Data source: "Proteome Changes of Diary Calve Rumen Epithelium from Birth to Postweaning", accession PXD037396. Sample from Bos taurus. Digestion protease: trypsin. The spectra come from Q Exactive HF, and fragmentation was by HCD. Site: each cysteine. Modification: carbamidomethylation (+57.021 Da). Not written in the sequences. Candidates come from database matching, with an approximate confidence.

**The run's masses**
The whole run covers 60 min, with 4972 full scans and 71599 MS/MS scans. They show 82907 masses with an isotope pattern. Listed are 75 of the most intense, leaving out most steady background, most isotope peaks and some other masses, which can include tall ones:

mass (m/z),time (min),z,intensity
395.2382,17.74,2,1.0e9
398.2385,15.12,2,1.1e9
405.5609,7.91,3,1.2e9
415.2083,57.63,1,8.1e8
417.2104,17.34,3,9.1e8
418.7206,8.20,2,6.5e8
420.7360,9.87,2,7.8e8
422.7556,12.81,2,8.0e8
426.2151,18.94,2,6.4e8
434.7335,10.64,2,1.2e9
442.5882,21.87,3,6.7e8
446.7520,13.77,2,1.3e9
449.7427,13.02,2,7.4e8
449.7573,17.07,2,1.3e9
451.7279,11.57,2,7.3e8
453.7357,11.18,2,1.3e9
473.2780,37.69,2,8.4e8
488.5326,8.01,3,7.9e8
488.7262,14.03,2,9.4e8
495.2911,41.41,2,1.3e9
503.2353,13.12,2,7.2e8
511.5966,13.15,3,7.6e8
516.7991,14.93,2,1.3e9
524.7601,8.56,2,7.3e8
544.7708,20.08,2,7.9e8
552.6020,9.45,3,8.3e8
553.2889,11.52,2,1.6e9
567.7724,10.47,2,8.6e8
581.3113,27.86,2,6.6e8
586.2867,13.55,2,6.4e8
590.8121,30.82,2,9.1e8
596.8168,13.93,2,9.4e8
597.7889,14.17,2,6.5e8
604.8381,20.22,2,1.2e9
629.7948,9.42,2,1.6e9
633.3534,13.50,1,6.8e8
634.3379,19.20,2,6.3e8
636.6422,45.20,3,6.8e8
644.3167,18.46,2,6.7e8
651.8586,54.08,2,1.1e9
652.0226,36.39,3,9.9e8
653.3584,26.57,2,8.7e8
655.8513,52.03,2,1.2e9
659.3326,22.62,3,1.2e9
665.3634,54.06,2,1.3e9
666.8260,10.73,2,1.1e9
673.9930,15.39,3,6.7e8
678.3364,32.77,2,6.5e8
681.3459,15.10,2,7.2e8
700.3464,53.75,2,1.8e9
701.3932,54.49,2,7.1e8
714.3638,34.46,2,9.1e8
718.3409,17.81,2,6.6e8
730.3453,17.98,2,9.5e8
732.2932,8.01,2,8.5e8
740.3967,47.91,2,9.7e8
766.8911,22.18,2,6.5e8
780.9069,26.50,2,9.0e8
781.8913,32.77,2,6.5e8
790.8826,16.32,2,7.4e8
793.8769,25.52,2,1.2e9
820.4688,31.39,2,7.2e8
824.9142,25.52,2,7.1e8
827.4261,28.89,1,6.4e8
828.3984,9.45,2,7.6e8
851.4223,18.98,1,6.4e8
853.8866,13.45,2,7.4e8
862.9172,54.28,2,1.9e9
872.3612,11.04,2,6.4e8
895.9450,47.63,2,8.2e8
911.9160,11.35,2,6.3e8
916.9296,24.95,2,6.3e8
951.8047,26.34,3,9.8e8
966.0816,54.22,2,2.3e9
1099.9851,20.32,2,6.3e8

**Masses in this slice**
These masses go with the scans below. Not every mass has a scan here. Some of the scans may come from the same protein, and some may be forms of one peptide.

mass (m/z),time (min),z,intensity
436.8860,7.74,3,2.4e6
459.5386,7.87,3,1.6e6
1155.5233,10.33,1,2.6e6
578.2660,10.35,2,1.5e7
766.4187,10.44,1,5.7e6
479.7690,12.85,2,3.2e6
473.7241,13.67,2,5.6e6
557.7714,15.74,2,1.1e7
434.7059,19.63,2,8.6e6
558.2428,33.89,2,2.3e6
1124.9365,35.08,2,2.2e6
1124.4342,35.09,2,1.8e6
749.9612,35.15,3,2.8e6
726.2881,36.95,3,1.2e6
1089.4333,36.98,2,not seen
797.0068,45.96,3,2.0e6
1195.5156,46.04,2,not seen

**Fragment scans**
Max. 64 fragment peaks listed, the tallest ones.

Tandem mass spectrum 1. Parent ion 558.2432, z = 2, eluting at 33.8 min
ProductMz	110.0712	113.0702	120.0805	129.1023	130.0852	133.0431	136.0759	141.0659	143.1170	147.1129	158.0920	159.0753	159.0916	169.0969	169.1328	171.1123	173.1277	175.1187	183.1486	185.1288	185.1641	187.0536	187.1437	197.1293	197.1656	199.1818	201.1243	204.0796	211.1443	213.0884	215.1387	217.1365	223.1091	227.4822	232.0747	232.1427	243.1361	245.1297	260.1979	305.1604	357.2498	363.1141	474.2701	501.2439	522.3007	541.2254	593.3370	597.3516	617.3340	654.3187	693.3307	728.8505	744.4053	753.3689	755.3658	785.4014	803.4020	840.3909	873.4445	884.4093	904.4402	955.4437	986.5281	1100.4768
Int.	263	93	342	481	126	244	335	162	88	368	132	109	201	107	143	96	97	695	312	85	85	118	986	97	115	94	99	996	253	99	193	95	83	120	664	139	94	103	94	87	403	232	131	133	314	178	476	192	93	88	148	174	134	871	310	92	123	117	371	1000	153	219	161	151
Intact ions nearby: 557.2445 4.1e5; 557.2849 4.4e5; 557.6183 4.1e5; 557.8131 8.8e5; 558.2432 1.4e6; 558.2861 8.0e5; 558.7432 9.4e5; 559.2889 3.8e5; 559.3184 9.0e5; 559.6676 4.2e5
Peptide matches:
1. CAMCASLFR, 0.99
Interpreted peaks: imm. F (120.0805); a1 (133.0431); AS-H2O internal (141.0659); y1-NH3 (158.0920); AS internal (159.0753); SL-CO internal (173.1277); y1 (175.1187); SL internal (201.1243); a2 (204.0796); b2 (232.0747); y2-NH3 (305.1604); b3 (363.1141); y4 (522.3007); y5 (593.3370); y6 (753.3689); y7 (884.4093); y8 (955.4437)

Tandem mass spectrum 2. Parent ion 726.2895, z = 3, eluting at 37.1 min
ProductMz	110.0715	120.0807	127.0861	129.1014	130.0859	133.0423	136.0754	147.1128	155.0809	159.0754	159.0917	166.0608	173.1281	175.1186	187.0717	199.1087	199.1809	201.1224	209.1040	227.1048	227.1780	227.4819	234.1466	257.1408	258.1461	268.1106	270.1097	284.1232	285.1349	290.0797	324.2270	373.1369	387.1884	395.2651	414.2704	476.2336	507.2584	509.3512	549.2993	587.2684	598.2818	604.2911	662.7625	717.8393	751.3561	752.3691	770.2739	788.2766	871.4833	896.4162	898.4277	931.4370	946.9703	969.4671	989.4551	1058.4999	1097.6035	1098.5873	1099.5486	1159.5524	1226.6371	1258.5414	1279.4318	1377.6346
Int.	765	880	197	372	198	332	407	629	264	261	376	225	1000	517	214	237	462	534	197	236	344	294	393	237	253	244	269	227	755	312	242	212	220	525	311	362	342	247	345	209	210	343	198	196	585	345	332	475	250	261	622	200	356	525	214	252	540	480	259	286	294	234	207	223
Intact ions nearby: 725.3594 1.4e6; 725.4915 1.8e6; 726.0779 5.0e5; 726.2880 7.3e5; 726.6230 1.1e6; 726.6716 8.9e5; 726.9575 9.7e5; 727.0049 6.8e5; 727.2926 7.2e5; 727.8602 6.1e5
Peptide matches:
1. MHGNTCSMCEAFFQAEEK, 0.90
Interpreted peaks: imm. H (110.0715); imm. F (120.0807); y1-H2O (129.1014); y1-NH3 (130.0859); imm. C(cam) (133.0423); y1 (147.1128); y2-H2O (258.1461); y3-H2O (387.1884); y4 (476.2336); y5-NH3 (587.2684); y5 (604.2911); y6 (751.3561); b7-H2O (770.2739); b7 (788.2766); y7 (898.4277); y8 (969.4671); y10 (1258.5414); b11 (1279.4318)

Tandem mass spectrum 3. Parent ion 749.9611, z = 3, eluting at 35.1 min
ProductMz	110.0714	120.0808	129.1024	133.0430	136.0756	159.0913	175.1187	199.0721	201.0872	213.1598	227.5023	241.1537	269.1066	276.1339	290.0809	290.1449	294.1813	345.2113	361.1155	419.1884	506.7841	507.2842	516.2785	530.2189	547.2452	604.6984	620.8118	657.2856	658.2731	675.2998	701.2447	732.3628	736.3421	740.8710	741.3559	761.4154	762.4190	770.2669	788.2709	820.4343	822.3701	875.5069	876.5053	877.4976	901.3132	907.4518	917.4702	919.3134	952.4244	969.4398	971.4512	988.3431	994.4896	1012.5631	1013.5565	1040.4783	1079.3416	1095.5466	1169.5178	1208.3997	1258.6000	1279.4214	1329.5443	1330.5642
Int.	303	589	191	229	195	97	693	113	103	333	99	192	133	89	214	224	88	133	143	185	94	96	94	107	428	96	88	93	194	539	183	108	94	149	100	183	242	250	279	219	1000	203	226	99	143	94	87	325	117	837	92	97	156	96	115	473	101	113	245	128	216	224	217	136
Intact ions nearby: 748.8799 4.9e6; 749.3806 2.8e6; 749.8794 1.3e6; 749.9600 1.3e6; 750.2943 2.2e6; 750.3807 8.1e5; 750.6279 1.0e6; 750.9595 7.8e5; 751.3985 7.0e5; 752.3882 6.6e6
Peptide matches:
1. MHGNTCSMCEAFFQQEDR, 0.99
Interpreted peaks: imm. H (110.0714); imm. F (120.0808); imm. C(cam) (133.0430); y1 (175.1187); EA internal (201.0872); b2 (269.1066); FQ internal (276.1339); CE internal (290.0809); y2 (290.1449); CEA internal (361.1155); y3 (419.1884); y4-NH3 (530.2189); y4 (547.2452); b10 2+ (604.6984); y5-H2O (657.2856); y5-NH3 (658.2731); y5 (675.2998); b6 (701.2447); b7-H2O (770.2669); b7 (788.2709); y6 (822.3701); b8-H2O (901.3132); b8 (919.3134); y7-NH3 (952.4244); y7 (969.4398); y8 (1040.4783); b9 (1079.3416); y9 (1169.5178); b10 (1208.3997); b11 (1279.4214); y10 (1329.5443)

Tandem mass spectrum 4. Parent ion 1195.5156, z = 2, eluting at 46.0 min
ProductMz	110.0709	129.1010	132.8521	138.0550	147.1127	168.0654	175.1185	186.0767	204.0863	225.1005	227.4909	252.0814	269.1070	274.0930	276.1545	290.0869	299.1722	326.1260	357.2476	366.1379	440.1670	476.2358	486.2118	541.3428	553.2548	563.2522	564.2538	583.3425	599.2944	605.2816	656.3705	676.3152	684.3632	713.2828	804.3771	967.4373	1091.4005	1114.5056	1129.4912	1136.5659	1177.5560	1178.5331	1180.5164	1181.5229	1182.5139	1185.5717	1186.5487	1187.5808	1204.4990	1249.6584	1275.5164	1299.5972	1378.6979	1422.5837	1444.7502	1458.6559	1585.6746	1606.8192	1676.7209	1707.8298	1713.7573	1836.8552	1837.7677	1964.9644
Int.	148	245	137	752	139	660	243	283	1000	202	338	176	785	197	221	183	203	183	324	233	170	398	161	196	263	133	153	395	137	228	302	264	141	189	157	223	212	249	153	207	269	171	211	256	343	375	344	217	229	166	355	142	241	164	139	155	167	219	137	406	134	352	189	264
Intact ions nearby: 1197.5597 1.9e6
Peptide matches:
1. MHGNLCSMCLAFYQAEAEEK isolated at M+1, 0.99
Interpreted peaks: imm. H (110.0709); y1-H2O (129.1010); y1 (147.1127); b2 (269.1070); y2 (276.1545); b3 (326.1260); b4 (440.1670); y4 (476.2358); b5 (553.2548); y5 (605.2816); y6 (676.3152); b6 (713.2828); y7 (804.3771); y8 (967.4373); b9 (1091.4005); y9 (1114.5056); y19 2+ (1129.4912); b11 (1275.5164); b12 (1422.5837); y12 (1458.6559); y14 (1676.7209)

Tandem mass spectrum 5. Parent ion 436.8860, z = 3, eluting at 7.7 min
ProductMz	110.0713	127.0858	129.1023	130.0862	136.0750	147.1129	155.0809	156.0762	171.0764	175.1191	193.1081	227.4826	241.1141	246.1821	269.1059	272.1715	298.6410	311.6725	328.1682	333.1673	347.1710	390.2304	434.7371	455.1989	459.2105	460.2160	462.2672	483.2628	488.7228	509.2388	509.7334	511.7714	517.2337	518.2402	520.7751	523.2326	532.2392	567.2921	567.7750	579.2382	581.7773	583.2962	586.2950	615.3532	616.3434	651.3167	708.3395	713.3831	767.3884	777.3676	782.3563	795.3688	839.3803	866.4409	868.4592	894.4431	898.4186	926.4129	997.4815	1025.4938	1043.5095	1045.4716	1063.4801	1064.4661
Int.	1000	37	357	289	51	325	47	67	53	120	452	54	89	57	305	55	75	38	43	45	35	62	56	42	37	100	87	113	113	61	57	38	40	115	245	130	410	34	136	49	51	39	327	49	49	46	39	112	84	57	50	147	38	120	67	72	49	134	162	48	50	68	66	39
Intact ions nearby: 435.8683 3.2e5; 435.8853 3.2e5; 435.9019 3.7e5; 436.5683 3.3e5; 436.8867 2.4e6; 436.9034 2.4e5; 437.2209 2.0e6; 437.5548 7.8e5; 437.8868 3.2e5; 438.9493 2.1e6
Peptide matches:
1. HMGNRPPEGSVK, 0.99
Interpreted peaks: imm. H (110.0713); y1-H2O (129.1023); y1-NH3 (130.0862); y1 (147.1129); a2 (241.1141); y2 (246.1821); b2 (269.1059); b5 2+ (298.6410); b6 2+ (347.1710); y4 (390.2304); MGNR internal (459.2105); b8 2+ (460.2160); y9-H2O 2+ (483.2628); b9 2+ (488.7228); y10-H2O 2+ (511.7714); y10 2+ (520.7751); b10-H2O 2+ (523.2326); b10 2+ (532.2392); b5-NH3 (579.2382); b11 2+ (581.7773); y11 2+ (586.2950); y7 (713.3831); b10-H2O (1045.4716); b10 (1063.4801)

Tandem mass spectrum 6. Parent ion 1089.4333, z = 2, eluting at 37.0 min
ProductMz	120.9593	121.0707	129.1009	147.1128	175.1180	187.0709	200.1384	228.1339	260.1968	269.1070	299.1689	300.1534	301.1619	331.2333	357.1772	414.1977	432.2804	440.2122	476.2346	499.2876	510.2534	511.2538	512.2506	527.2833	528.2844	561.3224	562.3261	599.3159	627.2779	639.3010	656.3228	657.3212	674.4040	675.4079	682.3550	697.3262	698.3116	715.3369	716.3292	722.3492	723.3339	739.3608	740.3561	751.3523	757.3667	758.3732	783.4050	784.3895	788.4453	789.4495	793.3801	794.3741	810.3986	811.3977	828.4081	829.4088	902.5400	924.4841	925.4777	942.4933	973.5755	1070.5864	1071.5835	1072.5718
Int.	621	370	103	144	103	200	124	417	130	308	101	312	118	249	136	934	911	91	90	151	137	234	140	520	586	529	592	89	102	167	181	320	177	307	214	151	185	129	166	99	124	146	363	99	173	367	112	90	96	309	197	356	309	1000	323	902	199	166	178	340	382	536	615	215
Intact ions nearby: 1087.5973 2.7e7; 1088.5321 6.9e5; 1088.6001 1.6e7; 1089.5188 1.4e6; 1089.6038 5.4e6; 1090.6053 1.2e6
Peptide matches:
1. MHGNTCSMCEAFFQAEEK isolated at M+1, 0.50
Interpreted peaks: y1-H2O (129.1009); y1 (147.1128); b2 (269.1070); y4 (476.2346); y6 (751.3523)

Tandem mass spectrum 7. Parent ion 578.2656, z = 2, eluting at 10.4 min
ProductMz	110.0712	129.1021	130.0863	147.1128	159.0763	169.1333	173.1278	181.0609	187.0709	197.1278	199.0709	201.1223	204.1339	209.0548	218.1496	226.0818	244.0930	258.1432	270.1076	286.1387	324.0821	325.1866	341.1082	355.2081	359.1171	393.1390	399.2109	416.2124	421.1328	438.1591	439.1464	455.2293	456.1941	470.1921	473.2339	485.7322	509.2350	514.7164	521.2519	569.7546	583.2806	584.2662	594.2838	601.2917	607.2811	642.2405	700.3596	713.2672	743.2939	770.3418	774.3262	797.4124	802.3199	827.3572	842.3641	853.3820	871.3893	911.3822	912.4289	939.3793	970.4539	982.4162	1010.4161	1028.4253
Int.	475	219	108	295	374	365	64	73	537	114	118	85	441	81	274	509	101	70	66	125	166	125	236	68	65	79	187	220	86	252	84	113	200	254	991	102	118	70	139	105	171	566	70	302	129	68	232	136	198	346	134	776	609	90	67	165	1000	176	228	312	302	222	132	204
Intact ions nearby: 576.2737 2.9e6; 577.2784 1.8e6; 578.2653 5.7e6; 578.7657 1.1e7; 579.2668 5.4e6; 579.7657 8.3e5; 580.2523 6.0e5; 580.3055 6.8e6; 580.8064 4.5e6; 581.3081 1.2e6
Peptide matches:
1. ENDPVQGPDGK, 0.99
Interpreted peaks: y1-H2O (129.1021); y1-NH3 (130.0863); y1 (147.1128); PV-CO internal (169.1333); PV internal (197.1278); y2 (204.1339); b2-H2O (226.0818); b2 (244.0930); GPD internal (270.1076); PVQ internal (325.1866); b3-H2O (341.1082); b3 (359.1171); y8 2+ (399.2109); y4 (416.2124); b4-H2O (438.1591); b4-NH3 (439.1464); y5 (473.2339); precursor-NH3 2+ (569.7546); y6-H2O (583.2806); y6-NH3 (584.2662); PVQGPD internal (594.2838); y6 (601.2917); y7 (700.3596); y8 (797.4124)

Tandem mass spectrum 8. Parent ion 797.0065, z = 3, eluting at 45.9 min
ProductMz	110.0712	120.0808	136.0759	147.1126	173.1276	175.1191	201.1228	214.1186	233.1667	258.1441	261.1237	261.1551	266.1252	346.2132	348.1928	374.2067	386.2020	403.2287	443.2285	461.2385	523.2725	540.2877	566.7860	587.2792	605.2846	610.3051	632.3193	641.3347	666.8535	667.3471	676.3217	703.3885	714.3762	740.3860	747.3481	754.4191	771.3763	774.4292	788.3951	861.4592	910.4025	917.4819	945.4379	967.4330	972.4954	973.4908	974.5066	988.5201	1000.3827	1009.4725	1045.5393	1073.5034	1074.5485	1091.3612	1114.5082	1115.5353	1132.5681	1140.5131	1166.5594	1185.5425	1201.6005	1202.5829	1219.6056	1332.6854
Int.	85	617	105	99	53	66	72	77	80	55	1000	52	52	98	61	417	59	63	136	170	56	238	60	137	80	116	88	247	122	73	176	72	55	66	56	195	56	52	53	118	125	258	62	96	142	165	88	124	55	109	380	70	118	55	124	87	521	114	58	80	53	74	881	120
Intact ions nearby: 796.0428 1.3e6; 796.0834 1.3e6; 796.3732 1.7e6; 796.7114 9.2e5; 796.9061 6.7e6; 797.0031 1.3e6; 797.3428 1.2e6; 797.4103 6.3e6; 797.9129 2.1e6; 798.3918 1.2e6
Peptide matches:
1. MHGNLCSMCLAFYQAEAEEK, 0.90
Interpreted peaks: imm. H (110.0712); imm. F (120.0808); imm. Y (136.0759); y1 (147.1126); y2-H2O (258.1441); y5 (605.2846); y6 (676.3217); y8 (967.4330); y9 (1114.5082); y10 (1185.5425)

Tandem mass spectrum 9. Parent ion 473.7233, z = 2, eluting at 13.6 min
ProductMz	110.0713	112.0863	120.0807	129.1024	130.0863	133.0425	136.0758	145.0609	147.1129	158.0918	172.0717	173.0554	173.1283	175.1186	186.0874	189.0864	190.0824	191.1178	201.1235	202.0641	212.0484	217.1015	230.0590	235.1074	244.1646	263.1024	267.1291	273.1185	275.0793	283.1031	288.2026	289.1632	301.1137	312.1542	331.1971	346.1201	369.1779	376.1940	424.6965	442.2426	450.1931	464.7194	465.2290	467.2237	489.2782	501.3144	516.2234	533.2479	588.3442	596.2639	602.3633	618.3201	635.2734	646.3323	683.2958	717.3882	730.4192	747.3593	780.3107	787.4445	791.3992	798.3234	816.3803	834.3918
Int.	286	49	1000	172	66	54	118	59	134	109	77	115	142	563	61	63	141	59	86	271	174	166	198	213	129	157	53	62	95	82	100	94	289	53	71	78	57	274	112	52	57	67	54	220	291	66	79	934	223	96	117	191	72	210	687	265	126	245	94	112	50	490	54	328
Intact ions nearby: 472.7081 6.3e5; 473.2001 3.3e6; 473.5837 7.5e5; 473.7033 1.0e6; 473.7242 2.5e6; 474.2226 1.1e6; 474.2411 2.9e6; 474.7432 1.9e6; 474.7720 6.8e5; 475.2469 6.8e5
Peptide matches:
1. N[Deamidated]GQLPCTR, 0.95
Interpreted peaks: imm. R-NH3 (112.0863); imm. C(cam) (133.0425); a2 (145.0609); y1-NH3 (158.0918); b2 (173.0554); y1 (175.1186); y4 2+ (267.1291); a3 (273.1185); b3-H2O (283.1031); b3 (301.1137); precursor-H2O 2+ (464.7194); y4-NH3 (516.2234); y4 (533.2479); y5 (646.3323)

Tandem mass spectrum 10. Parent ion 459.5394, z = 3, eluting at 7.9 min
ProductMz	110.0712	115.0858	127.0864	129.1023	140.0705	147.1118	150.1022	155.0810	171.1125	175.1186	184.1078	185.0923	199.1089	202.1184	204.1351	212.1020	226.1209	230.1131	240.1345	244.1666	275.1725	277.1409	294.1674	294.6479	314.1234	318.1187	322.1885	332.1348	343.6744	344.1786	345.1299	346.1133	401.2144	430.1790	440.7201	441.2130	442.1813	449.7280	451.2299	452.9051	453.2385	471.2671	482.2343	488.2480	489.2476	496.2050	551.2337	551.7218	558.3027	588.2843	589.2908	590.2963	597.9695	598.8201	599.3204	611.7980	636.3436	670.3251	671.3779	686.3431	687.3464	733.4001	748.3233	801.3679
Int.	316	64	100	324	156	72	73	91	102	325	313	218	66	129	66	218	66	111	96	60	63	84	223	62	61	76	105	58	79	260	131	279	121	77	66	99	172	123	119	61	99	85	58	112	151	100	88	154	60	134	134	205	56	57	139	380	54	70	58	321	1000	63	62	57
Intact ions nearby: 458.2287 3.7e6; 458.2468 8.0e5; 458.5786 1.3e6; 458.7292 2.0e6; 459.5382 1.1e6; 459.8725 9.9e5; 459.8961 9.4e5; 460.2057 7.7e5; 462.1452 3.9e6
Peptide matches:
1. EKQDQCHEFR, 0.99
Interpreted peaks: imm. H (110.0712); y1 (175.1186); b3-NH3 2+ (185.0923); y3 2+ (226.1209); b2-H2O (240.1345); y4 2+ (294.6479); y2 (322.1885); y6-NH3 2+ (430.1790); y3 (451.2299); y7 2+ (496.2050); y8-H2O 2+ (551.2337); y8-NH3 2+ (551.7218); y4 (588.2843); y5 (748.3233)

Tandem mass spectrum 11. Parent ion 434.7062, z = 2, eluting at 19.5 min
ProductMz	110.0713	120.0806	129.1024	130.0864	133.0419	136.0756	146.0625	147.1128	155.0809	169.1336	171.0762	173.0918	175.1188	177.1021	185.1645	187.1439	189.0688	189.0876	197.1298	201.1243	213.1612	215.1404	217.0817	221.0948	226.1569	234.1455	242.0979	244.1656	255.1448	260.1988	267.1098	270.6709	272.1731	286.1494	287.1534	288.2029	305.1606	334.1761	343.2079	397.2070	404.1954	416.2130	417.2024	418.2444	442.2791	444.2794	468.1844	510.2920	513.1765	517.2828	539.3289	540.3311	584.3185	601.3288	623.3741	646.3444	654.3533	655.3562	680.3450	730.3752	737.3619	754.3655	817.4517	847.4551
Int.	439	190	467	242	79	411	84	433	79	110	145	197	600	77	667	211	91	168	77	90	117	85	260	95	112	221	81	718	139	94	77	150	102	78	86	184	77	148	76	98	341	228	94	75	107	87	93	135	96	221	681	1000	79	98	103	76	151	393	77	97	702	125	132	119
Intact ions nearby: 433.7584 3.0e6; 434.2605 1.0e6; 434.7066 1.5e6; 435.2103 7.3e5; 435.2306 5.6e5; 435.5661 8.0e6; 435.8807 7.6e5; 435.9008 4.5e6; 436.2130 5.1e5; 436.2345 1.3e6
Peptide matches:
1. MGYLCPK, 0.99
Interpreted peaks: y1-H2O (129.1024); y1-NH3 (130.0864); imm. C(cam) (133.0419); imm. Y (136.0756); y1 (147.1128); b2 (189.0688); y2-H2O (226.1569); y2 (244.1656); GYL internal (334.1761); y3 (404.1954); y4 (517.2828); y5 (680.3450); y6 (737.3619)

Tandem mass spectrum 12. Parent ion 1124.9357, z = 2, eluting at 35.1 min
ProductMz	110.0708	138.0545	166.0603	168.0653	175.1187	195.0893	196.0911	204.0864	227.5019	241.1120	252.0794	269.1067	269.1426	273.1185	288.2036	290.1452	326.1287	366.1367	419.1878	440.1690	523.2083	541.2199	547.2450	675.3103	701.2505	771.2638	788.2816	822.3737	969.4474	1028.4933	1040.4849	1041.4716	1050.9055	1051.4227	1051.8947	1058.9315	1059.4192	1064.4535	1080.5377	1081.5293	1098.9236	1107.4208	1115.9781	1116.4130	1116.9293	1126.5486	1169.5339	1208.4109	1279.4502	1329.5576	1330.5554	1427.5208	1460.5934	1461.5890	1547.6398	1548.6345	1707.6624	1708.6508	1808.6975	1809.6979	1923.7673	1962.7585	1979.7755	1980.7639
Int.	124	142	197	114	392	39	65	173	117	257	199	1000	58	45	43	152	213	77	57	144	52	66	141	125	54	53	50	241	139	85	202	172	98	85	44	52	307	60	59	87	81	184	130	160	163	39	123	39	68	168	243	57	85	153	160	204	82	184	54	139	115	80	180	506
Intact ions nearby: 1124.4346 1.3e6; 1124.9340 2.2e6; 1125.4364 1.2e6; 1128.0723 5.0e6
Peptide matches:
1. MHGNTCSMCEAFFQQEDR isolated at M+1, 0.99
Interpreted peaks: imm. H (110.0708); y1 (175.1187); HG internal (195.0893); a2 (241.1120); b2 (269.1067); y2-NH3 (273.1185); y2 (290.1452); b3 (326.1287); y3 (419.1878); b4 (440.1690); b5-H2O (523.2083); b5 (541.2199); y4 (547.2450); y5 (675.3103); b6 (701.2505); b7-NH3 (771.2638); b7 (788.2816); y6 (822.3737); y7 (969.4474); y8 (1040.4849); y17 2+ (1058.9315); y9 (1169.5339); b10 (1208.4109); b11 (1279.4502); y10 (1329.5576); y10 M+1 (1330.5554); y11 (1460.5934); y11 M+1 (1461.5890); y12 (1547.6398); y12 M+1 (1548.6345); y13 (1707.6624); y14 (1808.6975); y14 M+1 (1809.6979); y16-NH3 (1962.7585); y16 (1979.7755); y16 M+1 (1980.7639)

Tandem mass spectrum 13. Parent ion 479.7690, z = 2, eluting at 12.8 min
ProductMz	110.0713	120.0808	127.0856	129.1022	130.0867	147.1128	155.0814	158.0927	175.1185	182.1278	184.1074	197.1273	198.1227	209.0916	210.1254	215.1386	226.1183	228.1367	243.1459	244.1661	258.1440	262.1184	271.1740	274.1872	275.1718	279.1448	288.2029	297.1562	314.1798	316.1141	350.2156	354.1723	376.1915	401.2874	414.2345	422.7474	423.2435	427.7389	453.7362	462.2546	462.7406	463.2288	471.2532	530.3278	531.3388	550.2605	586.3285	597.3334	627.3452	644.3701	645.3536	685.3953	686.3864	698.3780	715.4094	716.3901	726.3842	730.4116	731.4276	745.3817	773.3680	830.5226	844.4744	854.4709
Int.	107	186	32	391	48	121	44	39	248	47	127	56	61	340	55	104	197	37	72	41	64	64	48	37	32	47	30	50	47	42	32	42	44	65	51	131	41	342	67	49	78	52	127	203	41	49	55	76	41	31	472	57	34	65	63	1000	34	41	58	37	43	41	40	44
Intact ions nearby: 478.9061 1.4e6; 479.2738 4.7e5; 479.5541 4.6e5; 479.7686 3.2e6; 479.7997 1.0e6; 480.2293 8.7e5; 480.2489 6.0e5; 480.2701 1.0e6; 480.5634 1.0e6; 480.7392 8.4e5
Peptide matches:
1. NKADEILR, 0.99
Interpreted peaks: y1-NH3 (158.0927); y1 (175.1185); b2-NH3 (226.1183); b2 (243.1459); y2-NH3 (271.1740); y2 (288.2029); b3-NH3 (297.1562); b3 (314.1798); ADE internal (316.1141); y3 (401.2874); y7-NH3 2+ (414.2345); y7 2+ (422.7474); precursor-NH3 2+ (471.2532); y4 (530.3278); y5-H2O (627.3452); y5 (645.3536); y6-H2O (698.3780); y6 (716.3901); y7 (844.4744)

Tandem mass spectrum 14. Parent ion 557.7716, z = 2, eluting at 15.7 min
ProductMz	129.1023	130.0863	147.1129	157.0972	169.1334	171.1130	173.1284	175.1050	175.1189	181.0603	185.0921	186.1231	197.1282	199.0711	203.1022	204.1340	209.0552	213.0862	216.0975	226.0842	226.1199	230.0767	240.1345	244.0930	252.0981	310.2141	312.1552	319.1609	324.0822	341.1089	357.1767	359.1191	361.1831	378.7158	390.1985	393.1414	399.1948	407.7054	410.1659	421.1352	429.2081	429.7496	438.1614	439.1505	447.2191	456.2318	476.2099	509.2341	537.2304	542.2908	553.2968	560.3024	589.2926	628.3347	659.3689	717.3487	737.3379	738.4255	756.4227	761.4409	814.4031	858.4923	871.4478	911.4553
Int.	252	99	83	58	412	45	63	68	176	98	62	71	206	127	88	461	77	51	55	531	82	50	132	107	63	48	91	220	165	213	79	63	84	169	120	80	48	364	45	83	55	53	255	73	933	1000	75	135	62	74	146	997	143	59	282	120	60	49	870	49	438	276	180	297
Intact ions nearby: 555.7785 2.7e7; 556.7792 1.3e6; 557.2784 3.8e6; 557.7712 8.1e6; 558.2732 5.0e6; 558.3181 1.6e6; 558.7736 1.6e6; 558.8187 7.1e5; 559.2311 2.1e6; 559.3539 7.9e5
Peptide matches:
1. ENDPVLGADGK, 0.99
Interpreted peaks: y1-H2O (129.1023); y1-NH3 (130.0863); y1 (147.1129); PV-CO internal (169.1334); LG internal (171.1130); DP-CO internal (185.0921); y2-H2O (186.1231); PV internal (197.1282); y2 (204.1340); DP internal (213.0862); a2 (216.0975); b2-H2O (226.0842); ND internal (230.0767); b2 (244.0930); PVL internal (310.2141); DPV internal (312.1552); y3 (319.1609); b3-H2O (341.1089); LGAD internal (357.1767); b3 (359.1191); y8 2+ (378.7158); y4 (390.1985); y5-H2O (429.2081); b4-H2O (438.1614); b4-NH3 (439.1505); y5 (447.2191); b5-H2O (537.2304); y6-H2O (542.2908); PVLGAD internal (553.2968); y6 (560.3024); y7 (659.3689); y8 (756.4227); y9 (871.4478)

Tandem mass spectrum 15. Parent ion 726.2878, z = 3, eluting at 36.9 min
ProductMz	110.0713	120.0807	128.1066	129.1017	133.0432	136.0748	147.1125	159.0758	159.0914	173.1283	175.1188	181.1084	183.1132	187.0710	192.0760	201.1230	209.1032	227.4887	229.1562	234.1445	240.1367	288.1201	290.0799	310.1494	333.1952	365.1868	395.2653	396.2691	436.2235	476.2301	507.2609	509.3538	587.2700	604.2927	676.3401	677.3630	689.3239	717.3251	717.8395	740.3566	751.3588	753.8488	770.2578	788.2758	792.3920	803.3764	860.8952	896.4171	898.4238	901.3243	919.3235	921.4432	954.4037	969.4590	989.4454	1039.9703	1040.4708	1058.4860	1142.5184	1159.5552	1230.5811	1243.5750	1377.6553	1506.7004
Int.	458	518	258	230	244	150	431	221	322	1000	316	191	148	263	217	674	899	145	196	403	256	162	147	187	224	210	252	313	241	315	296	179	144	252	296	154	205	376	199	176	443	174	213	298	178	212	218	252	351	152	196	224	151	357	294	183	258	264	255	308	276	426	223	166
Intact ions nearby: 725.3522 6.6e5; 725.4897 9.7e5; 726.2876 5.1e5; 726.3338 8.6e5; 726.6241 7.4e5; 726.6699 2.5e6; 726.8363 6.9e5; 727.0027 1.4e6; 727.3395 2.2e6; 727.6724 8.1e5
The same precursor as scan 2 and at about the same time. Shared peaks include that scan's b7, y1, y4, y5, y6, y7 and y8.
Peptide matches:
1. MHGNTCSMCEAFFQAEEK, 0.90
Interpreted peaks: imm. H (110.0713); imm. F (120.0807); y1-H2O (129.1017); imm. C(cam) (133.0432); y1 (147.1125); y4 (476.2301); y5-NH3 (587.2700); y5 (604.2927); y6 (751.3588); b7-H2O (770.2578); b7 (788.2758); y7 (898.4238); b8-H2O (901.3243); b8 (919.3235); y8 (969.4590)

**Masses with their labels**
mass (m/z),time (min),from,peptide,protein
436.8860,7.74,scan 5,HMGNRPPEGSVK,ACOT13
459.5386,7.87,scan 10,EKQDQCHEFR,SPINK5
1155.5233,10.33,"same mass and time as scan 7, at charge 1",ENDPVQGPDGK,SPINK5
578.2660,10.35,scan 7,ENDPVQGPDGK,SPINK5
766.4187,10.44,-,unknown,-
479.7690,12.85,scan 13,NKADEILR,SPINK5
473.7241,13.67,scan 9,N[Deamidated]GQLPCTR,SPINK5
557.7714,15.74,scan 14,ENDPVLGADGK,SPINK5
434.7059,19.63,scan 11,MGYLCPK,SPINK5
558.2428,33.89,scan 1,CAMCASLFR,SPINK5
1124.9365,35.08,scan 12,MHGNTCSMCEAFFQQEDR isolated at M+1,SPINK5
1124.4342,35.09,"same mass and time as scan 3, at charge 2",MHGNTCSMCEAFFQQEDR,SPINK5
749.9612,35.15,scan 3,MHGNTCSMCEAFFQQEDR,SPINK5
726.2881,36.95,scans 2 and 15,MHGNTCSMCEAFFQAEEK,SPINK5
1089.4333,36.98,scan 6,MHGNTCSMCEAFFQAEEK isolated at M+1 (only a guess),"SPINK5, if the peptide is right"
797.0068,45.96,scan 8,MHGNLCSMCLAFYQAEAEEK,SPINK5
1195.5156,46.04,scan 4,MHGNLCSMCLAFYQAEAEEK isolated at M+1,SPINK5

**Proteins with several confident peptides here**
- Scans 1, 2, 3, 4, 7, 8, 9, 10, 11, 12, 13, 14 and 15: 10 peptides of SPINK5 protein (SPINK5, A6QQG1). These scans cover residues 211-218, 260-279, 319-347, 400-417, 536-544, 583-590, 844-853, 963-973 and 1033-1039 of its 1091 residues. Scan 6 may belong here too.